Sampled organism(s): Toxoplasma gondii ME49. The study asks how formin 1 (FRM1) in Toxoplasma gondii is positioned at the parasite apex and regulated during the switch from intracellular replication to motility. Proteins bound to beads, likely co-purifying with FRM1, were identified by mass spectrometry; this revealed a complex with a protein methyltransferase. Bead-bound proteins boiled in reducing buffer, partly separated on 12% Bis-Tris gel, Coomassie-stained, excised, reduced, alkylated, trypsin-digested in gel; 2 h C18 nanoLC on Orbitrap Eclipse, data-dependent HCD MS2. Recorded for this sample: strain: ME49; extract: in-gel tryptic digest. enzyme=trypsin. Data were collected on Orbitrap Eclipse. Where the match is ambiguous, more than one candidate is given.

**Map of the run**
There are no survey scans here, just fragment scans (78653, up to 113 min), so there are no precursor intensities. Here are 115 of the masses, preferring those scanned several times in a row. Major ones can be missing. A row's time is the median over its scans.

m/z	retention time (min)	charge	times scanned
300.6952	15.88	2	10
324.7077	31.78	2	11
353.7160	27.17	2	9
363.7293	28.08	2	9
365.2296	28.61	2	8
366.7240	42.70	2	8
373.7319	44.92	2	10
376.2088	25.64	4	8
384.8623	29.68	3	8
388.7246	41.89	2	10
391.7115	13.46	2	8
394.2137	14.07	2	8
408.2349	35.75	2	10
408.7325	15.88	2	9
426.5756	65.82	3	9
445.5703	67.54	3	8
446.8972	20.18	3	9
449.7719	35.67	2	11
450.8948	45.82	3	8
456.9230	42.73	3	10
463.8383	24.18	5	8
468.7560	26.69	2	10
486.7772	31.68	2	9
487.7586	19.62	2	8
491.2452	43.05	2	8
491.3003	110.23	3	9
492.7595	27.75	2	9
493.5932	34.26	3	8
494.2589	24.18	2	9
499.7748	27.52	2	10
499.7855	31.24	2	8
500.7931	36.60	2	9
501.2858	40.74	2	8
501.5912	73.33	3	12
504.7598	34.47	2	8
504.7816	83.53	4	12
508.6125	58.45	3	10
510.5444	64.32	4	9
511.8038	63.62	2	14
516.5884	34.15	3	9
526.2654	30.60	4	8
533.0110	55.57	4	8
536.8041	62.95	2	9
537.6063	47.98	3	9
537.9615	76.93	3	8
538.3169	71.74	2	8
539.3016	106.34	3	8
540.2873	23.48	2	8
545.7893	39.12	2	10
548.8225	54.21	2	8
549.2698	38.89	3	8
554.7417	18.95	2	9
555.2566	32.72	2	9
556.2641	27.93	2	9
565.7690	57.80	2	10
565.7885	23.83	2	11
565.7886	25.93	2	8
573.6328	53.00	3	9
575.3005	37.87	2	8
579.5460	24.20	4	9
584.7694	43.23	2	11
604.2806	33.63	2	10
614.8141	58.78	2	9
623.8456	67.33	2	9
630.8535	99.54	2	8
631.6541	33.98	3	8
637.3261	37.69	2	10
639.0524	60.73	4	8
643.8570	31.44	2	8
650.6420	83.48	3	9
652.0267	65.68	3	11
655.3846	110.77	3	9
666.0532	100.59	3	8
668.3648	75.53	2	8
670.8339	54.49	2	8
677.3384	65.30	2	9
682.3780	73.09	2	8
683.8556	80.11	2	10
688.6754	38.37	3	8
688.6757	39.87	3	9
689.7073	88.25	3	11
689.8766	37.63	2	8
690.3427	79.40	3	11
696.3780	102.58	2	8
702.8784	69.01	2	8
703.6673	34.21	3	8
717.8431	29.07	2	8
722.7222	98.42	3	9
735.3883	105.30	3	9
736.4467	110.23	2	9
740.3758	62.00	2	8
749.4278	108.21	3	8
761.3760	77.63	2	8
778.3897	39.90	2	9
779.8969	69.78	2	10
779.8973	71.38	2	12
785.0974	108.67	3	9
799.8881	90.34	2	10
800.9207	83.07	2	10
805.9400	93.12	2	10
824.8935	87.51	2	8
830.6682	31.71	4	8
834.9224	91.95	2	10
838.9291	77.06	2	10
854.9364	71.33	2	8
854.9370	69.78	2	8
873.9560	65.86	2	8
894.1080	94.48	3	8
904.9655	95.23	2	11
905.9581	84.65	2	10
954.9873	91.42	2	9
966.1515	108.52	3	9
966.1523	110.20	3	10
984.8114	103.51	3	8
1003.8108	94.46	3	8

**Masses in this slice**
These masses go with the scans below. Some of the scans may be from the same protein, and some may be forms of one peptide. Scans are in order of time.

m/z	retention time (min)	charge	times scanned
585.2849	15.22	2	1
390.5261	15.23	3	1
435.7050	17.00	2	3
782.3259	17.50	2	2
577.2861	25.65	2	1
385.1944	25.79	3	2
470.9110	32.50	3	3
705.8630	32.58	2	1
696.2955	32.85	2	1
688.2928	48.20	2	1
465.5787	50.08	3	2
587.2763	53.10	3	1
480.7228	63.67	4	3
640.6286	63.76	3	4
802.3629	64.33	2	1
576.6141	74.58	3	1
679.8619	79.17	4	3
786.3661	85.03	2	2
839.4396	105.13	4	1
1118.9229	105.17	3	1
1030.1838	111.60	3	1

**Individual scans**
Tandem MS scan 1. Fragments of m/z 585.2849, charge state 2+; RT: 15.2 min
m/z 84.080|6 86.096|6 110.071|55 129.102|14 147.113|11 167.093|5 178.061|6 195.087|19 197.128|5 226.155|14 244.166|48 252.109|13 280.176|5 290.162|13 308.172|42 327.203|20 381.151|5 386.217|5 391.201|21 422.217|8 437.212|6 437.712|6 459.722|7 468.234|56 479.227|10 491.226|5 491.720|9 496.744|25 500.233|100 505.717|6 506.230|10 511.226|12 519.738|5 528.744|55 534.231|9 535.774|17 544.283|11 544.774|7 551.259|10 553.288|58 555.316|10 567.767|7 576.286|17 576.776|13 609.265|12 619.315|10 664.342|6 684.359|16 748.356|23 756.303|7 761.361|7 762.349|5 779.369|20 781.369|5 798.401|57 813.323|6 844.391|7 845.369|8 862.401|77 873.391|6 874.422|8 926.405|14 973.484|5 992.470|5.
Interpretation: LGHNELDM[Oxidation]PK (high, 99%)
Explained peaks: 84.080 [immonium K-NH3], 86.096 [immonium L/I], 110.071 [immonium H], 129.102 [y1-H2O], 147.113 [y1], 167.093 [int(GH-CO)], 195.087 [int(GH)], 226.155 [y2-H2O], 244.166 [y2], 252.109 [int(HN)], 280.176 [a3], 290.162 [b3-H2O], 308.172 [b3], 327.203 [y3-CH4SO], 381.151 [int(HNE)], 391.201 [y3], 422.217 [b4], 468.234 [y8-CH4SO(2+)], 491.226 [y8-H2O(2+)], 491.720 [y8-NH3(2+)], 496.744 [y9-CH4SO(2+)], 500.233 [y8(2+)], 506.230 [y4], 519.738 [y9-H2O(2+)], 528.744 [y9(2+)], 534.231 [b5-NH3], 551.259 [b5], 553.288 [precursor-CH4SO(2+)], 555.316 [y5-CH4SO], 576.286 [precursor-H2O(2+)], 576.776 [precursor-NH3(2+)], 619.315 [y5], 664.342 [b6], 684.359 [y6-CH4SO], 748.356 [y6], 761.361 [b7-H2O], 762.349 [b7-NH3], 779.369 [b7], 798.401 [y7-CH4SO], 844.391 [y7-H2O], 845.369 [y7-NH3], 862.401 [y7], 926.405 [b8]

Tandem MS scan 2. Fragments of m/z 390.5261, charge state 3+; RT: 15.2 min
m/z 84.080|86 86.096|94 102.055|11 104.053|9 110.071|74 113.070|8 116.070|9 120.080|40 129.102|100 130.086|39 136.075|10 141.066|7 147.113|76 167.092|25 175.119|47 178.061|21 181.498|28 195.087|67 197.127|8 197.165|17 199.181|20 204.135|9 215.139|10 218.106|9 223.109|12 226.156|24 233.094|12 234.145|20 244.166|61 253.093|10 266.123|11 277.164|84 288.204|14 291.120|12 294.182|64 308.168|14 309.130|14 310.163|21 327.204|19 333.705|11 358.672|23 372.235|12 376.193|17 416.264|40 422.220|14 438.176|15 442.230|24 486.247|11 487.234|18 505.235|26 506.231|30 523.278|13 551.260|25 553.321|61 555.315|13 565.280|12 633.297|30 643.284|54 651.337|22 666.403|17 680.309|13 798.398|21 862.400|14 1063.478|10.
The same neutral mass as scan 1, at another charge and at about the same time. The peaks in common include scan 1's b3, b4, b5, y1, y2, y4 and y7.
Interpretation: LGHNELDM[Oxidation]PK (high, 99%)
Explained peaks: 84.080 [immonium K-NH3], 86.096 [immonium L/I], 102.055 [immonium E], 104.053 [immonium M], 110.071 [immonium H], 129.102 [y1-H2O], 130.086 [y1-NH3], 147.113 [y1], 226.156 [y2-H2O], 244.166 [y2], 308.168 [b3], 309.130 [int(GHN)], 310.163 [y5(2+)], 327.204 [y3-CH4SO], 422.220 [b4], 438.176 [int(GHNE)], 442.230 [y4-CH4SO], 506.231 [y4], 551.260 [b5], 555.315 [y5-CH4SO], 798.398 [y7-CH4SO], 862.400 [y7]

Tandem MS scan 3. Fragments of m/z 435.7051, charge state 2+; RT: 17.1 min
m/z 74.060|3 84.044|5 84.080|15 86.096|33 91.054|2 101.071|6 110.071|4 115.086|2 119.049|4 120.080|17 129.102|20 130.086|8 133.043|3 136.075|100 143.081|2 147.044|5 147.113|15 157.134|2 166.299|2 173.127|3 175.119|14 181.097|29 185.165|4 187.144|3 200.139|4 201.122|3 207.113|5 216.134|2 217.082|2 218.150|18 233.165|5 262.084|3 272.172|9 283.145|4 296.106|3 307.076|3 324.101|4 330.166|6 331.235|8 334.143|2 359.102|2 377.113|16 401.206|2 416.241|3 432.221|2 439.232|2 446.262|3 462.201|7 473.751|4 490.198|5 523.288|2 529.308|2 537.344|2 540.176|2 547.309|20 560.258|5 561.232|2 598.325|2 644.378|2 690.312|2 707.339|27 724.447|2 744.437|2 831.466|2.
Interpretation: YC[Carbamidomethyl]TDIAK (high, 99%)
Explained peaks: 74.060 [immonium T], 84.080 [immonium K-NH3], 86.096 [immonium L/I], 129.102 [y1-H2O], 130.086 [y1-NH3], 133.043 [immonium C(cam)], 136.075 [immonium Y], 147.113 [y1], 200.139 [y2-H2O], 201.122 [y2-NH3], 217.082 [int(TD)], 218.150 [y2], 262.084 [int(C[Carbamidomethyl]T)], 296.106 [a2], 324.101 [b2], 330.166 [int(TDI)], 331.235 [y3], 359.102 [int(C[Carbamidomethyl]TD-H2O)], 377.113 [int(C[Carbamidomethyl]TD)], 401.206 [int(TDIA)], 446.262 [y4], 490.198 [int(C[Carbamidomethyl]TDI)], 540.176 [b4], 547.309 [y5], 690.312 [y6-NH3], 707.339 [y6]

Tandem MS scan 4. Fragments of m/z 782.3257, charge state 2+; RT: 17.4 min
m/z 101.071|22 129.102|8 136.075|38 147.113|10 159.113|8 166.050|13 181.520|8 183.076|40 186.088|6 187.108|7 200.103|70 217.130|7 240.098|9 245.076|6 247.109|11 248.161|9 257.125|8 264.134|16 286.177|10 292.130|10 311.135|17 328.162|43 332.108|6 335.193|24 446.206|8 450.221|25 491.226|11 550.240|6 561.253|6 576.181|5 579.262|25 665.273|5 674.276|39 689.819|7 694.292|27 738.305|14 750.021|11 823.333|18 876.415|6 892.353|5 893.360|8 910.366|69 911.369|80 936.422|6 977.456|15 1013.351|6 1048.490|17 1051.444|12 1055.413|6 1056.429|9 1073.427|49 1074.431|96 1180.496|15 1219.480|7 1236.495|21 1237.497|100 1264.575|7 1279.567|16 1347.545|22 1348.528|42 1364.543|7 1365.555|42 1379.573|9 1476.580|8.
Interpretation: AQQYYSEDEDSTK (high, 99%)
Explained peaks: 101.071 [immonium Q], 129.102 [y1-H2O], 136.075 [immonium Y], 147.113 [y1], 183.076 [b2-NH3], 200.103 [b2], 245.076 [int(ED)], 248.161 [y2], 257.125 [int(QQ)], 264.134 [int(QY-CO)], 292.130 [int(QY)], 311.135 [b3-NH3], 328.162 [b3], 332.108 [int(SED)], 335.193 [y3], 450.221 [y4], 491.226 [b4], 561.253 [y5-H2O], 579.262 [y5], 694.292 [y6], 823.333 [y7], 892.353 [y8-H2O], 910.366 [y8], 911.369 [y8 isotope], 1055.413 [y9-H2O], 1073.427 [y9], 1236.495 [y10], 1364.543 [y11]

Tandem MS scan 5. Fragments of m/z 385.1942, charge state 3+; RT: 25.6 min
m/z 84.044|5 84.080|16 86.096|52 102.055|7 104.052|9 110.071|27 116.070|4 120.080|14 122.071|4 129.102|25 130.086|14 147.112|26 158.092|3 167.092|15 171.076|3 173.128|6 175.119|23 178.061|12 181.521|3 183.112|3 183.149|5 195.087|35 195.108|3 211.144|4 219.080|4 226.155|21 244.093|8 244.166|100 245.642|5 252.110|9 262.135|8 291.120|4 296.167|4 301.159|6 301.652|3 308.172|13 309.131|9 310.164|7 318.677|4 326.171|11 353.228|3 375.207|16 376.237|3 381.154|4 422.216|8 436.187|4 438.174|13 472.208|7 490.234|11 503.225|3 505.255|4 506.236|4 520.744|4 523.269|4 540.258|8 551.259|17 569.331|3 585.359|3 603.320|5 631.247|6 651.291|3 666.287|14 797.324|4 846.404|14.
Relative to scan 1, the neutral mass is about 15.99 Da lighter. The peaks in common include that scan's b3, b4, b5, y1 and y2. Shifted by that mass, divided by the ion's charge: that scan's y3 to 375.207, y4 to 490.234, y5 to 603.320, y7 to 846.404, y9(2+) to 520.744.
Interpretation: LGHNELDMPK (high, 99%)
Explained peaks: 84.044 [immonium E-H2O], 84.080 [immonium K-NH3], 86.096 [immonium L/I], 102.055 [immonium E], 104.052 [immonium M], 110.071 [immonium H], 129.102 [y1-H2O], 130.086 [y1-NH3], 147.112 [y1], 167.092 [int(GH-CO)], 195.087 [int(GH)], 226.155 [y2-H2O], 244.093 [int(NE)], 244.166 [y2], 252.110 [int(HN)], 308.172 [b3], 309.131 [int(GHN)], 375.207 [y3], 381.154 [int(HNE)], 422.216 [b4], 438.174 [int(GHNE)], 490.234 [y4], 520.744 [y9(2+)], 551.259 [b5], 603.320 [y5], 846.404 [y7]

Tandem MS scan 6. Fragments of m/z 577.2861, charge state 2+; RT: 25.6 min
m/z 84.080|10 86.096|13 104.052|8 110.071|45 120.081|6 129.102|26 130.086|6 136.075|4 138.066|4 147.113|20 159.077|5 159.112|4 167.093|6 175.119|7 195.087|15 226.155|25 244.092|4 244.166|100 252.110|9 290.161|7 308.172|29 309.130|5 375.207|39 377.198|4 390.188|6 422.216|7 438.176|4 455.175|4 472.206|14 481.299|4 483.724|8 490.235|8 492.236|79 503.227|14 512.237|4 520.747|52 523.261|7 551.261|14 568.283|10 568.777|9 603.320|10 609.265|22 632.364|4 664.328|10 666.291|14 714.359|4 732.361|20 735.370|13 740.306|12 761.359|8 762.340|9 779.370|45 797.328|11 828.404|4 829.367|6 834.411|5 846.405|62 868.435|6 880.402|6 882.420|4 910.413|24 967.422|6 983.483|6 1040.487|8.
Same neutral mass as scan 5, in a different charge state and at about the same time. Recurring here: that scan's b5, y1, y2, y3, y4, y5, y7 and y9(2+).
Interpretation: LGHNELDMPK (high, 99%)
Explained peaks: 84.080 [immonium K-NH3], 86.096 [immonium L/I], 104.052 [immonium M], 110.071 [immonium H], 129.102 [y1-H2O], 130.086 [y1-NH3], 147.113 [y1], 167.093 [int(GH-CO)], 195.087 [int(GH)], 226.155 [y2-H2O], 244.092 [int(NE)], 244.166 [y2], 252.110 [int(HN)], 290.161 [b3-H2O], 308.172 [b3], 309.130 [int(GHN)], 375.207 [y3], 390.188 [b7(2+)], 422.216 [b4], 438.176 [int(GHNE)], 472.206 [int(NELD)], 483.724 [y8-NH3(2+)], 490.235 [y4], 492.236 [y8(2+)], 512.237 [y9-NH3(2+)], 520.747 [y9(2+)], 523.261 [a5], 551.261 [b5], 568.283 [precursor-H2O(2+)], 568.777 [precursor-NH3(2+)], 603.320 [y5], 714.359 [y6-H2O], 732.361 [y6], 761.359 [b7-H2O], 762.340 [b7-NH3], 779.370 [b7], 828.404 [y7-H2O], 846.405 [y7], 882.420 [a8], 910.413 [b8], 1040.487 [y9]

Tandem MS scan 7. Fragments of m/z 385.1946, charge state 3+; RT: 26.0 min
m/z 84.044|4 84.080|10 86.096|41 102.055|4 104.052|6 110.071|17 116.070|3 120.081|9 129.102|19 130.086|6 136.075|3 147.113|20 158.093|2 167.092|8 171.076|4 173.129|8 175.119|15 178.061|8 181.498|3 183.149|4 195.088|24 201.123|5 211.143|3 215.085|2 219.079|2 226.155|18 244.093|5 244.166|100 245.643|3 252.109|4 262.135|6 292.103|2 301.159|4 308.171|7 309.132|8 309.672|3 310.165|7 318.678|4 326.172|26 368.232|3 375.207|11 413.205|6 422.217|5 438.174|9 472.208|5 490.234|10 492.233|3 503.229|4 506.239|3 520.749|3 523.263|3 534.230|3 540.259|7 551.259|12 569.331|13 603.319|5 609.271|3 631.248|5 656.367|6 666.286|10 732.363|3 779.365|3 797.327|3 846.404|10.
Same precursor as scan 5 and at about the same time. Recurring here: scan 5's b5, y1, y2, y3, y4, y5, y7 and y9(2+).
Interpretation: LGHNELDMPK (high, 99%)
Explained peaks: 84.044 [immonium E-H2O], 84.080 [immonium K-NH3], 86.096 [immonium L/I], 102.055 [immonium E], 104.052 [immonium M], 110.071 [immonium H], 129.102 [y1-H2O], 130.086 [y1-NH3], 147.113 [y1], 167.092 [int(GH-CO)], 195.088 [int(GH)], 226.155 [y2-H2O], 244.093 [int(NE)], 244.166 [y2], 252.109 [int(HN)], 308.171 [b3], 309.132 [int(GHN)], 375.207 [y3], 422.217 [b4], 438.174 [int(GHNE)], 472.208 [int(NELD)], 490.234 [y4], 492.233 [y8(2+)], 520.749 [y9(2+)], 523.263 [a5], 534.230 [b5-NH3], 551.259 [b5], 603.319 [y5], 732.363 [y6], 779.365 [b7], 846.404 [y7]

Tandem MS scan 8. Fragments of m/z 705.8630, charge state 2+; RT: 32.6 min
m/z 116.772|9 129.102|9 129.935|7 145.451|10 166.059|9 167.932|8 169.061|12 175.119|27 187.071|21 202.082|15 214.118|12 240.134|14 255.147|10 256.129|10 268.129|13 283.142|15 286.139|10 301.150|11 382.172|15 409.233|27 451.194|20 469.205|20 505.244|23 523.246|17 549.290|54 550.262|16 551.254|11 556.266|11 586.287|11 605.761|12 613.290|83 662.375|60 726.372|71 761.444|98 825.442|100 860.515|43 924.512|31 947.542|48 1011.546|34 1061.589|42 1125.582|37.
Interpretation: EGVNSVVIGM[Oxidation]PHR (high, 99%)
Explained peaks: 169.061 [b2-H2O], 175.119 [y1], 187.071 [b2], 202.082 [int(NS)], 214.118 [int(VN)], 268.129 [b3-H2O], 283.142 [int(VNS-H2O)], 286.139 [b3], 301.150 [int(VNS)], 382.172 [b4-H2O], 409.233 [y3], 469.205 [b5-H2O], 549.290 [y5-CH4SO], 556.266 [y4], 586.287 [b6], 613.290 [y5], 662.375 [y6-CH4SO], 726.372 [y6], 761.444 [y7-CH4SO], 825.442 [y7], 860.515 [y8-CH4SO], 924.512 [y8], 947.542 [y9-CH4SO], 1011.546 [y9], 1061.589 [y10-CH4SO], 1125.582 [y10]

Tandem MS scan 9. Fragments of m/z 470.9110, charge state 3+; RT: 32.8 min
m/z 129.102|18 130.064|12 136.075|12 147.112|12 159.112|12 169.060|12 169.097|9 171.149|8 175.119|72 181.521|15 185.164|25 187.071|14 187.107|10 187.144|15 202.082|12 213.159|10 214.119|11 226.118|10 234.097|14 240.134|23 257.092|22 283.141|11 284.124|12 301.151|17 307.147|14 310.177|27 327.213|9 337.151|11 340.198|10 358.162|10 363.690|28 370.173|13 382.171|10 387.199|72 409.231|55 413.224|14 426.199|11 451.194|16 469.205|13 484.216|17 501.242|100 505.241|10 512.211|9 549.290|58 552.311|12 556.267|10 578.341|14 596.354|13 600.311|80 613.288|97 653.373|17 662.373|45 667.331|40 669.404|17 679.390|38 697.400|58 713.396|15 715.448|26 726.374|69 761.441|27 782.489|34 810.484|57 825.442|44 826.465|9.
The same neutral mass as scan 8, at another charge and at about the same time. The peaks in common include that scan's b2, y1, y3, y4, y5, y6 and y7.
Interpretation: EGVNSVVIGM[Oxidation]PHR (high, 99%)
Explained peaks: 169.060 [b2-H2O], 175.119 [y1], 187.071 [b2], 283.141 [int(VNS-H2O)], 301.151 [int(VNS)], 307.147 [y5(2+)], 363.690 [y6(2+)], 382.171 [b4-H2O], 409.231 [y3], 413.224 [y7(2+)], 469.205 [b5-H2O], 549.290 [y5-CH4SO], 556.267 [y4], 613.288 [y5], 662.373 [y6-CH4SO], 726.374 [y6], 761.441 [y7-CH4SO], 825.442 [y7]
Likely also present: LGRPATTLVNPDR (3+), giving 327.213 [b3], 387.199 [y3], 501.242 [y4], 596.354 [b6], 600.311 [y5], 697.400 [b7], 713.396 [y6], 810.484 [b8]

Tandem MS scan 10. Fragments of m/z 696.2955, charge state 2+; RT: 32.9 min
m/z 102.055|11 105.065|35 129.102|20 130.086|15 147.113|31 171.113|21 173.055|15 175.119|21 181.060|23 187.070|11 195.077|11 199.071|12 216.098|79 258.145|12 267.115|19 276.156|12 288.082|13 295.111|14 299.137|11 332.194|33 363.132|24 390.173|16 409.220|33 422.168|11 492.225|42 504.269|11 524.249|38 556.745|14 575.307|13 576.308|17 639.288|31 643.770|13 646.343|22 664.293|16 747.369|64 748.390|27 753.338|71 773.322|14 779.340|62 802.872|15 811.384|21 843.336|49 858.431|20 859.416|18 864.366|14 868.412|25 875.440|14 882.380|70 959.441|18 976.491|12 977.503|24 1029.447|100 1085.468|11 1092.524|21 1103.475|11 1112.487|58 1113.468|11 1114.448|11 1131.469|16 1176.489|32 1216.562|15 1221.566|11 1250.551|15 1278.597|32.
Interpretation: SQM[Oxidation]FENFC[Carbamidomethyl]GQK (high, 99%)
Explained peaks: 102.055 [immonium E], 129.102 [y1-H2O], 130.086 [y1-NH3], 147.113 [y1], 199.071 [b2-NH3], 216.098 [b2], 258.145 [y2-NH3], 299.137 [b3-CH4SO], 332.194 [y3], 363.132 [b3], 492.225 [y4], 639.288 [y5], 643.770 [y10-H2O(2+)], 664.293 [precursor-CH4SO(2+)], 753.338 [y6], 864.366 [y7-H2O], 882.380 [y7], 1029.447 [y8], 1112.487 [y9-CH4SO], 1176.489 [y9]

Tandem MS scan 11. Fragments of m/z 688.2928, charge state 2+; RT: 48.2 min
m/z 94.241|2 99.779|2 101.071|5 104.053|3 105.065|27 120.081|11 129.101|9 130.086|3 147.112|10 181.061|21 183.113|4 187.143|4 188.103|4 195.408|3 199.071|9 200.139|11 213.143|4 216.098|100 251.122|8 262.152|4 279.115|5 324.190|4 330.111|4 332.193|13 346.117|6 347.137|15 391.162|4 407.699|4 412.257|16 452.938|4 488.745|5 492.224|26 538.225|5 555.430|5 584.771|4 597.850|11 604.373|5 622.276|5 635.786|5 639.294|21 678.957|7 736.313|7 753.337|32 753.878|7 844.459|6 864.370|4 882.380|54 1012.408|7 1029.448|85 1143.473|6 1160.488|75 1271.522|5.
Against scan 10, the neutral mass is about 16.01 Da lighter. Shared peaks include that scan's b2, y1, y3, y4, y5, y6, y7 and y8. Moved by the same mass: that scan's y9 to 1160.488.
Interpretation: SQMFENFC[Carbamidomethyl]GQK (high, 99%)
Explained peaks: 101.071 [immonium Q], 104.053 [immonium M], 120.081 [immonium F], 129.101 [y1-H2O], 130.086 [y1-NH3], 147.112 [y1], 188.103 [a2], 199.071 [b2-NH3], 216.098 [b2], 251.122 [int(MF-CO)], 279.115 [int(MF)], 330.111 [b3-NH3], 332.193 [y3], 346.117 [int(C[Carbamidomethyl]GQ)], 347.137 [b3], 391.162 [int(FEN)], 492.224 [y4], 639.294 [y5], 736.313 [y6-NH3], 753.337 [y6], 864.370 [y7-H2O], 882.380 [y7], 1029.448 [y8], 1160.488 [y9], 1271.522 [y10-NH3]

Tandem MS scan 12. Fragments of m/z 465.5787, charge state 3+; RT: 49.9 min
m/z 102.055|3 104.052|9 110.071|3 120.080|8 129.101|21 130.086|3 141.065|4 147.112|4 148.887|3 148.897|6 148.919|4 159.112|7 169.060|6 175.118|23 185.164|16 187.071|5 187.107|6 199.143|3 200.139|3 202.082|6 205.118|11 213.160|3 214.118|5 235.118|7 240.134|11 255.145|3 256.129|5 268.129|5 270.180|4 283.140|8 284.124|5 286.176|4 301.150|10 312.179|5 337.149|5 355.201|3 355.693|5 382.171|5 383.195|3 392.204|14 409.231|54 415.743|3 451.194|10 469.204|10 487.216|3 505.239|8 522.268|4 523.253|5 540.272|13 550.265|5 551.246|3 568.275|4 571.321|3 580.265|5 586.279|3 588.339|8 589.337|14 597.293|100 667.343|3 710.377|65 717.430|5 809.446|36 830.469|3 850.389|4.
Relative to scan 9, the neutral mass is about 16.00 Da lighter. The peaks in common include scan 9's b2, y1 and y3. Shifted by that mass, divided by the ion's charge: scan 9's y4 to 540.272, y5 to 597.293, y6 to 710.377, y6(2+) to 355.693, y7 to 809.446.
Interpretation: EGVNSVVIGMPHR (high, 99%)
Explained peaks: 102.055 [a1], 104.052 [immonium M], 110.071 [immonium H], 159.112 [int(SV-CO)], 169.060 [b2-H2O], 175.118 [y1], 185.164 [int(VI-CO)], 187.071 [b2], 187.107 [int(SV)], 199.143 [int(VV)], 202.082 [int(NS)], 205.118 [y3(2+)], 213.160 [int(VI)], 214.118 [int(VN)], 235.118 [int(PH)], 268.129 [b3-H2O], 270.180 [int(VIG)], 283.140 [int(VNS-H2O)], 286.176 [int(SVV)], 301.150 [int(VNS)], 312.179 [y2], 355.693 [y6(2+)], 382.171 [b4-H2O], 392.204 [y3-NH3], 409.231 [y3], 469.204 [b5-H2O], 487.216 [b5], 540.272 [y4], 568.275 [b6-H2O], 580.265 [y5-NH3], 586.279 [b6], 597.293 [y5], 667.343 [b7-H2O], 710.377 [y6], 809.446 [y7]

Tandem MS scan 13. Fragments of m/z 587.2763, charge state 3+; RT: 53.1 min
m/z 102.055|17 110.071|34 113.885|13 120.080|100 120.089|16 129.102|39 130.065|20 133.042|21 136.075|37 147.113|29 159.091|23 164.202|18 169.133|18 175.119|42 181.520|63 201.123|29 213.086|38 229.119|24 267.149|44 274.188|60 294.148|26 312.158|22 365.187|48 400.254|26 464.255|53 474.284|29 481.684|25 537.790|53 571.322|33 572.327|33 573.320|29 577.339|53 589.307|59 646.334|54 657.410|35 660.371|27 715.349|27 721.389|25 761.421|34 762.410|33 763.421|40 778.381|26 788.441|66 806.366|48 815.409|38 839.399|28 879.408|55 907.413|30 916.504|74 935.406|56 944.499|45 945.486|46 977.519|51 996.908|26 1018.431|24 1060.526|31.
Interpretation: RFGLDGC[Carbamidomethyl]ETM[Oxidation]IVAM[Oxidation]K (high, 99%)
Explained peaks: 102.055 [immonium E], 120.080 [immonium F], 129.102 [y1-H2O], 133.042 [immonium C(cam)], 147.113 [y1], 294.148 [y2], 365.187 [y3], 400.254 [y4-CH4SO], 464.255 [y4], 474.284 [b4], 577.339 [y5], 589.307 [b5], 646.334 [b6], 761.421 [y7-CH4SO], 806.366 [b7], 907.413 [a8], 935.406 [b8], 1018.431 [b9-H2O]

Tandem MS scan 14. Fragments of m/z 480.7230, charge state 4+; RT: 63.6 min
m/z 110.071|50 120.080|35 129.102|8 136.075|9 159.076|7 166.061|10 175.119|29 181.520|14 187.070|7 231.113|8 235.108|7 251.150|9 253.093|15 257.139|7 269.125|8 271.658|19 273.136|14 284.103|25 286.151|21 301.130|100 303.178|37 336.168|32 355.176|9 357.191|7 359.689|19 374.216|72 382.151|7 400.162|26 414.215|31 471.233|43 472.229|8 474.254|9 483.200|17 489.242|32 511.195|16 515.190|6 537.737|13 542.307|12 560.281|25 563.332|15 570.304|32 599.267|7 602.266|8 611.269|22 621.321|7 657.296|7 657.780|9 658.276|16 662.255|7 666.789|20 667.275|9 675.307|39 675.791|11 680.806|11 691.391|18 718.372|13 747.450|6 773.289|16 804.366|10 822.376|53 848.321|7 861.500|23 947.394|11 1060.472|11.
Interpretation: YHLGVEFDHFDADAQR (high, 99%)
Explained peaks: 110.071 [immonium H], 120.080 [immonium F], 136.075 [immonium Y], 159.076 [int(DA-CO)], 175.119 [y1], 187.070 [int(DA)], 251.150 [int(HL)], 253.093 [int(DH)], 273.136 [a2], 286.151 [y2-NH3], 301.130 [b2], 303.178 [y2], 357.191 [y3-NH3], 374.216 [y3], 400.162 [int(FDH)], 414.215 [b3], 471.233 [b4], 489.242 [y4], 515.190 [int(DHFD)], 537.737 [y9(2+)], 542.307 [a5], 560.281 [y5], 570.304 [b5], 602.266 [y10-H2O(2+)], 611.269 [y10(2+)], 657.296 [y6-H2O], 658.276 [y6-NH3], 666.789 [y11-H2O(2+)], 667.275 [y11-NH3(2+)], 675.307 [y6], 675.791 [y11(2+)], 680.806 [b11(2+)], 804.366 [y7-H2O], 822.376 [y7]

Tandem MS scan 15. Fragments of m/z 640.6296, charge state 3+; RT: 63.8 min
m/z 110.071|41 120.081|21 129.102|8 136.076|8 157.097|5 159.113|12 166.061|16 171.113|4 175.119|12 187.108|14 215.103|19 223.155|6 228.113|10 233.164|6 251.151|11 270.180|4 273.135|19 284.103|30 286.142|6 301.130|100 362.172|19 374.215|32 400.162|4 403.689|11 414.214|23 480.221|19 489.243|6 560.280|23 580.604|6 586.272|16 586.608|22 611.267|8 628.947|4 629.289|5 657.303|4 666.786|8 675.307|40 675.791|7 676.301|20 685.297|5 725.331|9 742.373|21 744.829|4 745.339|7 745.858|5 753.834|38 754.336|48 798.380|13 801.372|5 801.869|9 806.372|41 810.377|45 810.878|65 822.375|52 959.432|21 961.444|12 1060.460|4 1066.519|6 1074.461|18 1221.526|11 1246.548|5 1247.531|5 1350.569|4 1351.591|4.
The same neutral mass as scan 14, in a different charge state and at about the same time. Shared peaks include scan 14's y1, y3, y4, y5, y6, y7, y10(2+) and y11(2+).
Interpretation: YHLGVEFDHFDADAQR (high, 99%)
Explained peaks: 110.071 [immonium H], 120.081 [immonium F], 129.102 [int(GV-CO)], 136.076 [immonium Y], 157.097 [int(GV)], 171.113 [int(LG)], 175.119 [y1], 223.155 [int(HL-CO)], 251.151 [int(HL)], 270.180 [int(LGV)], 273.135 [a2], 286.142 [int(GVE)], 301.130 [b2], 374.215 [y3], 400.162 [int(FDH)], 414.214 [b3], 480.221 [y8(2+)], 489.243 [y4], 560.280 [y5], 586.272 [y15(3+)], 586.608 [y15(3+) isotope], 611.267 [y10(2+)], 666.786 [y11-H2O(2+)], 675.307 [y6], 675.791 [y11(2+)], 725.331 [y12(2+)], 744.829 [y13-H2O(2+)], 753.834 [y13(2+)], 754.336 [y13(2+) isotope], 801.372 [y14-H2O(2+)], 801.869 [y14-NH3(2+)], 810.377 [y14(2+)], 810.878 [y14(2+) isotope], 822.375 [y7], 959.432 [y8], 961.444 [b8], 1074.461 [y9], 1221.526 [y10], 1350.569 [y11]

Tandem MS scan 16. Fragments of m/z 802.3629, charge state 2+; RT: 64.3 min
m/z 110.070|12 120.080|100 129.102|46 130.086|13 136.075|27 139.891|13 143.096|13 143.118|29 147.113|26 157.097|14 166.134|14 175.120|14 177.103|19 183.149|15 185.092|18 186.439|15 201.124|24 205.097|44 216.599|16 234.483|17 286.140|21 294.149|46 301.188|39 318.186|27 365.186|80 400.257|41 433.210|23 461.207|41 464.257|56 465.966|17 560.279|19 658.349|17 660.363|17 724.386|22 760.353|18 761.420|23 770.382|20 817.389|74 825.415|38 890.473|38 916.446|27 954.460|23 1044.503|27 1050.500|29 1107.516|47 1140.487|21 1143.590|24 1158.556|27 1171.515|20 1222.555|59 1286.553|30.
Against scan 13, this peptide measures about 156.10 Da lighter. Shared peaks include that scan's y1, y2, y3 and y4. Shifted by that mass: that scan's b4 to 318.186 (b3 here), b5 to 433.210 (b4 here).
Interpretation: FGLDGC[Carbamidomethyl]ETM[Oxidation]IVAM[Oxidation]K (high, 99%)
Explained peaks: 120.080 [immonium F], 129.102 [y1-H2O], 130.086 [y1-NH3], 147.113 [y1], 177.103 [a2], 205.097 [b2], 286.140 [int(GLD)], 294.149 [y2], 301.188 [y3-CH4SO], 318.186 [b3], 365.186 [y3], 400.257 [y4-CH4SO], 433.210 [b4], 464.257 [y4], 724.386 [y6], 761.420 [y7-CH4SO], 825.415 [y7], 890.473 [y8-CH4SO], 954.460 [y8], 1050.500 [y9-CH4SO], 1107.516 [y10-CH4SO], 1140.487 [b10], 1171.515 [y10], 1222.555 [y11-CH4SO], 1286.553 [y11]

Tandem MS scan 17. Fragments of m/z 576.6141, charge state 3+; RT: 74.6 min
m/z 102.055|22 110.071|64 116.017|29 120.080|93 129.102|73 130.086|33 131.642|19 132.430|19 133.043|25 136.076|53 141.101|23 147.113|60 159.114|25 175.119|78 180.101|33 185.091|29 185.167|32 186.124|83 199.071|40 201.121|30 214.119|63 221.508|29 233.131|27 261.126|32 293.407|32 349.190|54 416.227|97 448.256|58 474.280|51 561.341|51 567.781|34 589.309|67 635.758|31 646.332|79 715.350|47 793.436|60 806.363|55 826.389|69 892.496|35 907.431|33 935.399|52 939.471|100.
Against scan 13, this peptide measures about 31.99 Da lighter. Shared peaks include scan 13's b4, b5, b6, b7, b8 and y1.
Interpretation: RFGLDGC[Carbamidomethyl]ETMIVAMK (high, 99%)
Explained peaks: 102.055 [immonium E], 120.080 [immonium F], 129.102 [y1-H2O], 130.086 [y1-NH3], 133.043 [immonium C(cam)], 147.113 [y1], 261.126 [y2-NH3], 349.190 [y3], 448.256 [y4], 474.280 [b4], 561.341 [y5], 589.309 [b5], 646.332 [b6], 793.436 [y7], 806.363 [b7], 935.399 [b8]

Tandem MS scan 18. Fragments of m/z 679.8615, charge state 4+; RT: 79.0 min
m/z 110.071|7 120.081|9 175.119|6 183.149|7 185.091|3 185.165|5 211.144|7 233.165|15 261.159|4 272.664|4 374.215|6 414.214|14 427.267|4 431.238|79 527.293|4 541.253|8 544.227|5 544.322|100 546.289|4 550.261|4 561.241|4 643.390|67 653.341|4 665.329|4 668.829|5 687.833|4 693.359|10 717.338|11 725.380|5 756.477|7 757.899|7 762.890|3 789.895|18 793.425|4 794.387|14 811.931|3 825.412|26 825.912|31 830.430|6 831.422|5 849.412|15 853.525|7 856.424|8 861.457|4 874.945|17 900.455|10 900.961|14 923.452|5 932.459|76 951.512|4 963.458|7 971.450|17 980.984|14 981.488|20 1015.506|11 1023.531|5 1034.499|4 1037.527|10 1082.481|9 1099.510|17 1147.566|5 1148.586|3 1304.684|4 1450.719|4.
Interpretation: YIHM[Oxidation]GVLANPSHLEAVDPLVIGQAR (high, 99%)
Explained peaks: 110.071 [immonium H], 175.119 [y1], 183.149 [int(PL-CO)], 185.091 [int(PS)], 211.144 [int(PL)], 272.664 [y5(2+)], 374.215 [y3], 414.214 [b3], 427.267 [y8(2+)], 431.238 [y4], 527.293 [y5-NH3], 544.322 [y5], 643.390 [y6], 653.341 [b6-CH4SO], 668.829 [b12(2+)], 717.338 [b6], 756.477 [y7], 789.895 [b14(2+)], 825.412 [b15(2+)], 825.912 [b15(2+) isotope], 830.430 [b7], 853.525 [y8], 874.945 [b16(2+)], 923.452 [b17-H2O(2+)], 932.459 [b17(2+)], 951.512 [b9-CH4SO], 980.984 [b18(2+)], 981.488 [b18(2+) isotope], 1015.506 [b9], 1037.527 [b19(2+)]

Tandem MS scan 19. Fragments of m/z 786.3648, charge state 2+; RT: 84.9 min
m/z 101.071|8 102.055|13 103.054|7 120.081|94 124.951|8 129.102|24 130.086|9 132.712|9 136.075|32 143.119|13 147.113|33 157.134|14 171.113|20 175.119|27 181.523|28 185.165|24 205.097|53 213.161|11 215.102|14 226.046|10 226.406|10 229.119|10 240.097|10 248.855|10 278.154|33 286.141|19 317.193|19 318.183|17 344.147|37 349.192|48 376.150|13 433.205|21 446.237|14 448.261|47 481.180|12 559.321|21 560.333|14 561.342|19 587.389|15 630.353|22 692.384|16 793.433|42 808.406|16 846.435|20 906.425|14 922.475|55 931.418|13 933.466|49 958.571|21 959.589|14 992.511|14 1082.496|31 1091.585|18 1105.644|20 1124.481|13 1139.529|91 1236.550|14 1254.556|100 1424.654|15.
Relative to scan 16, the neutral mass is about 32.00 Da lighter. Recurring here: that scan's b2, b3, b4 and y1. Shifted by that mass: scan 16's y6 to 692.384, y7 to 793.433, y8 to 922.475, y10 to 1139.529, y11 to 1254.556.
Interpretation: FGLDGC[Carbamidomethyl]ETMIVAMK (high, 99%)
Explained peaks: 102.055 [immonium E], 120.081 [immonium F], 129.102 [y1-H2O], 130.086 [y1-NH3], 143.119 [int(GL-CO)], 147.113 [y1], 171.113 [int(GL)], 185.165 [int(IV-CO)], 205.097 [b2], 213.161 [int(IV)], 229.119 [int(LD)], 278.154 [y2], 286.141 [int(GLD)], 318.183 [b3], 349.192 [y3], 433.205 [b4], 448.261 [y4], 561.342 [y5], 692.384 [y6], 793.433 [y7], 922.475 [y8], 1082.496 [y9], 1124.481 [b10], 1139.529 [y10], 1236.550 [y11-H2O], 1254.556 [y11], 1424.654 [y13]

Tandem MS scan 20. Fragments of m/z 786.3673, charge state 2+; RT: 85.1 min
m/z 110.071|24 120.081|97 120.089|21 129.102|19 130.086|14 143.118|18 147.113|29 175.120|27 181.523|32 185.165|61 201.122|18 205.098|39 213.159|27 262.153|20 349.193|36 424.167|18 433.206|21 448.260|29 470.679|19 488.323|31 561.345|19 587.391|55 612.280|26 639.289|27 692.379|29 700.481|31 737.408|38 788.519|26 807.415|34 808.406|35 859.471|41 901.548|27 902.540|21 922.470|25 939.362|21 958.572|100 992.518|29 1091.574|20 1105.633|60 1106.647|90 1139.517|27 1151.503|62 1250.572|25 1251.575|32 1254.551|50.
The same precursor as scan 19 and at about the same time. Shared peaks include that scan's y1, y3, y4, y5, y6, y8, y10 and y11.
Interpretation: FGLDGC[Carbamidomethyl]ETMIVAMK (high, 99%)
Explained peaks: 120.081 [immonium F], 129.102 [y1-H2O], 130.086 [y1-NH3], 147.113 [y1], 205.098 [b2], 349.193 [y3], 433.206 [b4], 448.260 [y4], 561.345 [y5], 692.379 [y6], 922.470 [y8], 1139.517 [y10], 1254.551 [y11]
Likely also present: VIC[Carbamidomethyl]EHPPC[Carbamidomethyl]SAVFGNSLVLLSR (3+), giving 175.120 [y1], 213.159 [b2], 262.153 [y2], 488.323 [y4], 587.391 [y5], 639.289 [b5], 901.548 [y8], 958.572 [y9], 1105.633 [y10], 1151.503 [b10], 1250.572 [b11]

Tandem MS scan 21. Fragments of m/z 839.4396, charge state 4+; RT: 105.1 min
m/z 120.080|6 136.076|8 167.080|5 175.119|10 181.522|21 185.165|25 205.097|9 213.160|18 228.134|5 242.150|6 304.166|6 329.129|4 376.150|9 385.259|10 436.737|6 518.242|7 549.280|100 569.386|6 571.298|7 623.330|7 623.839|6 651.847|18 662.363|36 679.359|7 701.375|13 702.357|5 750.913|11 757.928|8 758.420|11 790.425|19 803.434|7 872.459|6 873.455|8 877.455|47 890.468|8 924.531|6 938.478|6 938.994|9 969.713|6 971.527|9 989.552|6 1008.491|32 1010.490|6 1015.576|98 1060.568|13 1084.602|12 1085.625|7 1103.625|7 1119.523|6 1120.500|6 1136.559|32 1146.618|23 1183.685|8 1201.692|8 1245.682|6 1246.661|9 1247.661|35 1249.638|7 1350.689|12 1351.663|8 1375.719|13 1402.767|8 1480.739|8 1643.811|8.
Interpretation: VLPVILHGDASVAGQGVVYETLQMSQLPNYR (fairly high, 90%)
Explained peaks: 136.076 [immonium Y], 175.119 [y1], 185.165 [a2], 213.160 [b2], 228.134 [int(VAG)], 242.150 [int(LQ)], 549.280 [y4], 662.363 [y5], 757.928 [b16(2+)], 790.425 [y6], 877.455 [y7], 1008.491 [y8], 1084.602 [b11-H2O], 1119.523 [y9-NH3], 1136.559 [y9], 1183.685 [b12-H2O], 1201.692 [b12], 1249.638 [y10], 1350.689 [y11], 1351.663 [y25-H2O(2+)]
Likely also present: GFVQTMPWYALPLR (2+), giving 205.097 [b2], 304.166 [b3], 385.259 [y3], 1015.576 [y8], 1146.618 [y9], 1247.661 [y10], 1375.719 [y11]

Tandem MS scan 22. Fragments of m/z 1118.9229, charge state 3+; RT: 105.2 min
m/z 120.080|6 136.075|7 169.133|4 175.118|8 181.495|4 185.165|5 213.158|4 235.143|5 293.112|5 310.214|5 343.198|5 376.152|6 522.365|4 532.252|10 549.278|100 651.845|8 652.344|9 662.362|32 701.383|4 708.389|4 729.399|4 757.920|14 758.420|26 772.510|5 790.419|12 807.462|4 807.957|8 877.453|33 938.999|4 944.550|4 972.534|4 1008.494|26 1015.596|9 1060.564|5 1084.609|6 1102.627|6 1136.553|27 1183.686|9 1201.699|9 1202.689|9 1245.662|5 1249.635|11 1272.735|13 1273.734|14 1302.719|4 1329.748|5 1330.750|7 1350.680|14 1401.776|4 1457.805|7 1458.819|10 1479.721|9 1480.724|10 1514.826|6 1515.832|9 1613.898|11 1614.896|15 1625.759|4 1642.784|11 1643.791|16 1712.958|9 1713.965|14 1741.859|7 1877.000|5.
The same neutral mass as scan 21, at another charge and at about the same time. Shared peaks include that scan's y4, y5, y6, y7, y8, y9, y10 and y11.
Interpretation: VLPVILHGDASVAGQGVVYETLQMSQLPNYR (high, 99%)
Explained peaks: 136.075 [immonium Y], 175.118 [y1], 185.165 [a2], 213.158 [b2], 293.112 [int(YE)], 310.214 [b3], 343.198 [int(TLQ)], 522.365 [b5], 532.252 [y4-NH3], 549.278 [y4], 662.362 [y5], 729.399 [b15(2+)], 757.920 [b16(2+)], 772.510 [b7], 790.419 [y6], 807.462 [b17(2+)], 877.453 [y7], 944.550 [b9], 1008.494 [y8], 1015.596 [b10], 1084.609 [b11-H2O], 1102.627 [b11], 1136.553 [y9], 1183.686 [b12-H2O], 1201.699 [b12], 1249.635 [y10], 1272.735 [b13], 1273.734 [b13 isotope], 1329.748 [b14], 1330.750 [b14 isotope], 1350.680 [y11], 1457.805 [b15], 1458.819 [b15 isotope], 1479.721 [y12], 1480.724 [y12 isotope], 1514.826 [b16], 1515.832 [b16 isotope], 1613.898 [b17], 1614.896 [b17 isotope], 1625.759 [y13-NH3], 1642.784 [y13], 1643.791 [y13 isotope], 1712.958 [b18], 1713.965 [b18 isotope], 1741.859 [y14]

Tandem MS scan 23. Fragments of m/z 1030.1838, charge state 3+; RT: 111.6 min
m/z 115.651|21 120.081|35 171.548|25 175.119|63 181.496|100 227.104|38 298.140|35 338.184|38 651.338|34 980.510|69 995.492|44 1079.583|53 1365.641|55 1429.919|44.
Interpretation: ALDAPVFHVNADDPEAVTFVSELALEYR (low, 60%)
Explained peaks: 120.081 [immonium F], 175.119 [y1], 227.104 [int(PE)], 298.140 [int(PEA)], 338.184 [y2], 651.338 [y5], 980.510 [y8], 1079.583 [y9], 1365.641 [b13]

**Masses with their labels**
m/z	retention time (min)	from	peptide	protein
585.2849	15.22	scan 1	LGHNELDM[Oxidation]PK	2-oxoglutarate dehydrogenase, mitochondrial (S8F732)
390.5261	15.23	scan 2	LGHNELDM[Oxidation]PK	2-oxoglutarate dehydrogenase, mitochondrial (S8F732)
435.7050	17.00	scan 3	YC[Carbamidomethyl]TDIAK	2-oxoglutarate dehydrogenase, mitochondrial (S8F732)
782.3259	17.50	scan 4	AQQYYSEDEDSTK	2-oxoglutarate dehydrogenase, mitochondrial (S8F732)
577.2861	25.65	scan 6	LGHNELDMPK	2-oxoglutarate dehydrogenase, mitochondrial (S8F732)
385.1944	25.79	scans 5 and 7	LGHNELDMPK	2-oxoglutarate dehydrogenase, mitochondrial (S8F732)
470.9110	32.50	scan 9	EGVNSVVIGM[Oxidation]PHR	2-oxoglutarate dehydrogenase, mitochondrial (S8F732)
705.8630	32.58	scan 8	EGVNSVVIGM[Oxidation]PHR	2-oxoglutarate dehydrogenase, mitochondrial (S8F732)
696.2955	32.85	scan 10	SQM[Oxidation]FENFC[Carbamidomethyl]GQK	2-oxoglutarate dehydrogenase, mitochondrial (S8F732)
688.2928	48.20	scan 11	SQMFENFC[Carbamidomethyl]GQK	2-oxoglutarate dehydrogenase, mitochondrial (S8F732)
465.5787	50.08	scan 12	EGVNSVVIGMPHR	2-oxoglutarate dehydrogenase, mitochondrial (S8F732)
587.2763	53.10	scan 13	RFGLDGC[Carbamidomethyl]ETM[Oxidation]IVAM[Oxidation]K	2-oxoglutarate dehydrogenase, mitochondrial (S8F732)
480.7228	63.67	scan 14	YHLGVEFDHFDADAQR	2-oxoglutarate dehydrogenase, mitochondrial (S8F732)
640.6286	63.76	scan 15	YHLGVEFDHFDADAQR	2-oxoglutarate dehydrogenase, mitochondrial (S8F732)
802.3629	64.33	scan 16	FGLDGC[Carbamidomethyl]ETM[Oxidation]IVAM[Oxidation]K	2-oxoglutarate dehydrogenase, mitochondrial (S8F732)
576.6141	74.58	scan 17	RFGLDGC[Carbamidomethyl]ETMIVAMK	2-oxoglutarate dehydrogenase, mitochondrial (S8F732)
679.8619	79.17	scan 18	YIHM[Oxidation]GVLANPSHLEAVDPLVIGQAR	2-oxoglutarate dehydrogenase, mitochondrial (S8F732)
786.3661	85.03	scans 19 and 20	FGLDGC[Carbamidomethyl]ETMIVAMK	2-oxoglutarate dehydrogenase, mitochondrial (S8F732)
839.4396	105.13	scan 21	VLPVILHGDASVAGQGVVYETLQMSQLPNYR	2-oxoglutarate dehydrogenase, mitochondrial (S8F732)
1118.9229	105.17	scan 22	VLPVILHGDASVAGQGVVYETLQMSQLPNYR	2-oxoglutarate dehydrogenase, mitochondrial (S8F732)
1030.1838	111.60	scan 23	ALDAPVFHVNADDPEAVTFVSELALEYR (uncertain)	2-oxoglutarate dehydrogenase, mitochondrial (S8F732), if the peptide is right

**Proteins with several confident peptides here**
- Scans 1, 2, 3, 4, 5, 6, 7, 8, 9, 10, 11, 12, 13, 14, 15, 16, 17, 18, 19, 20, 21 and 22: 10 peptides of 2-oxoglutarate dehydrogenase, mitochondrial (TGME49_244200, S8F732). These scans cover residues 330-340, 346-360, 369-381, 421-505, 532-538 and 583-592 of its 1116 residues. Scan 23 may belong here too.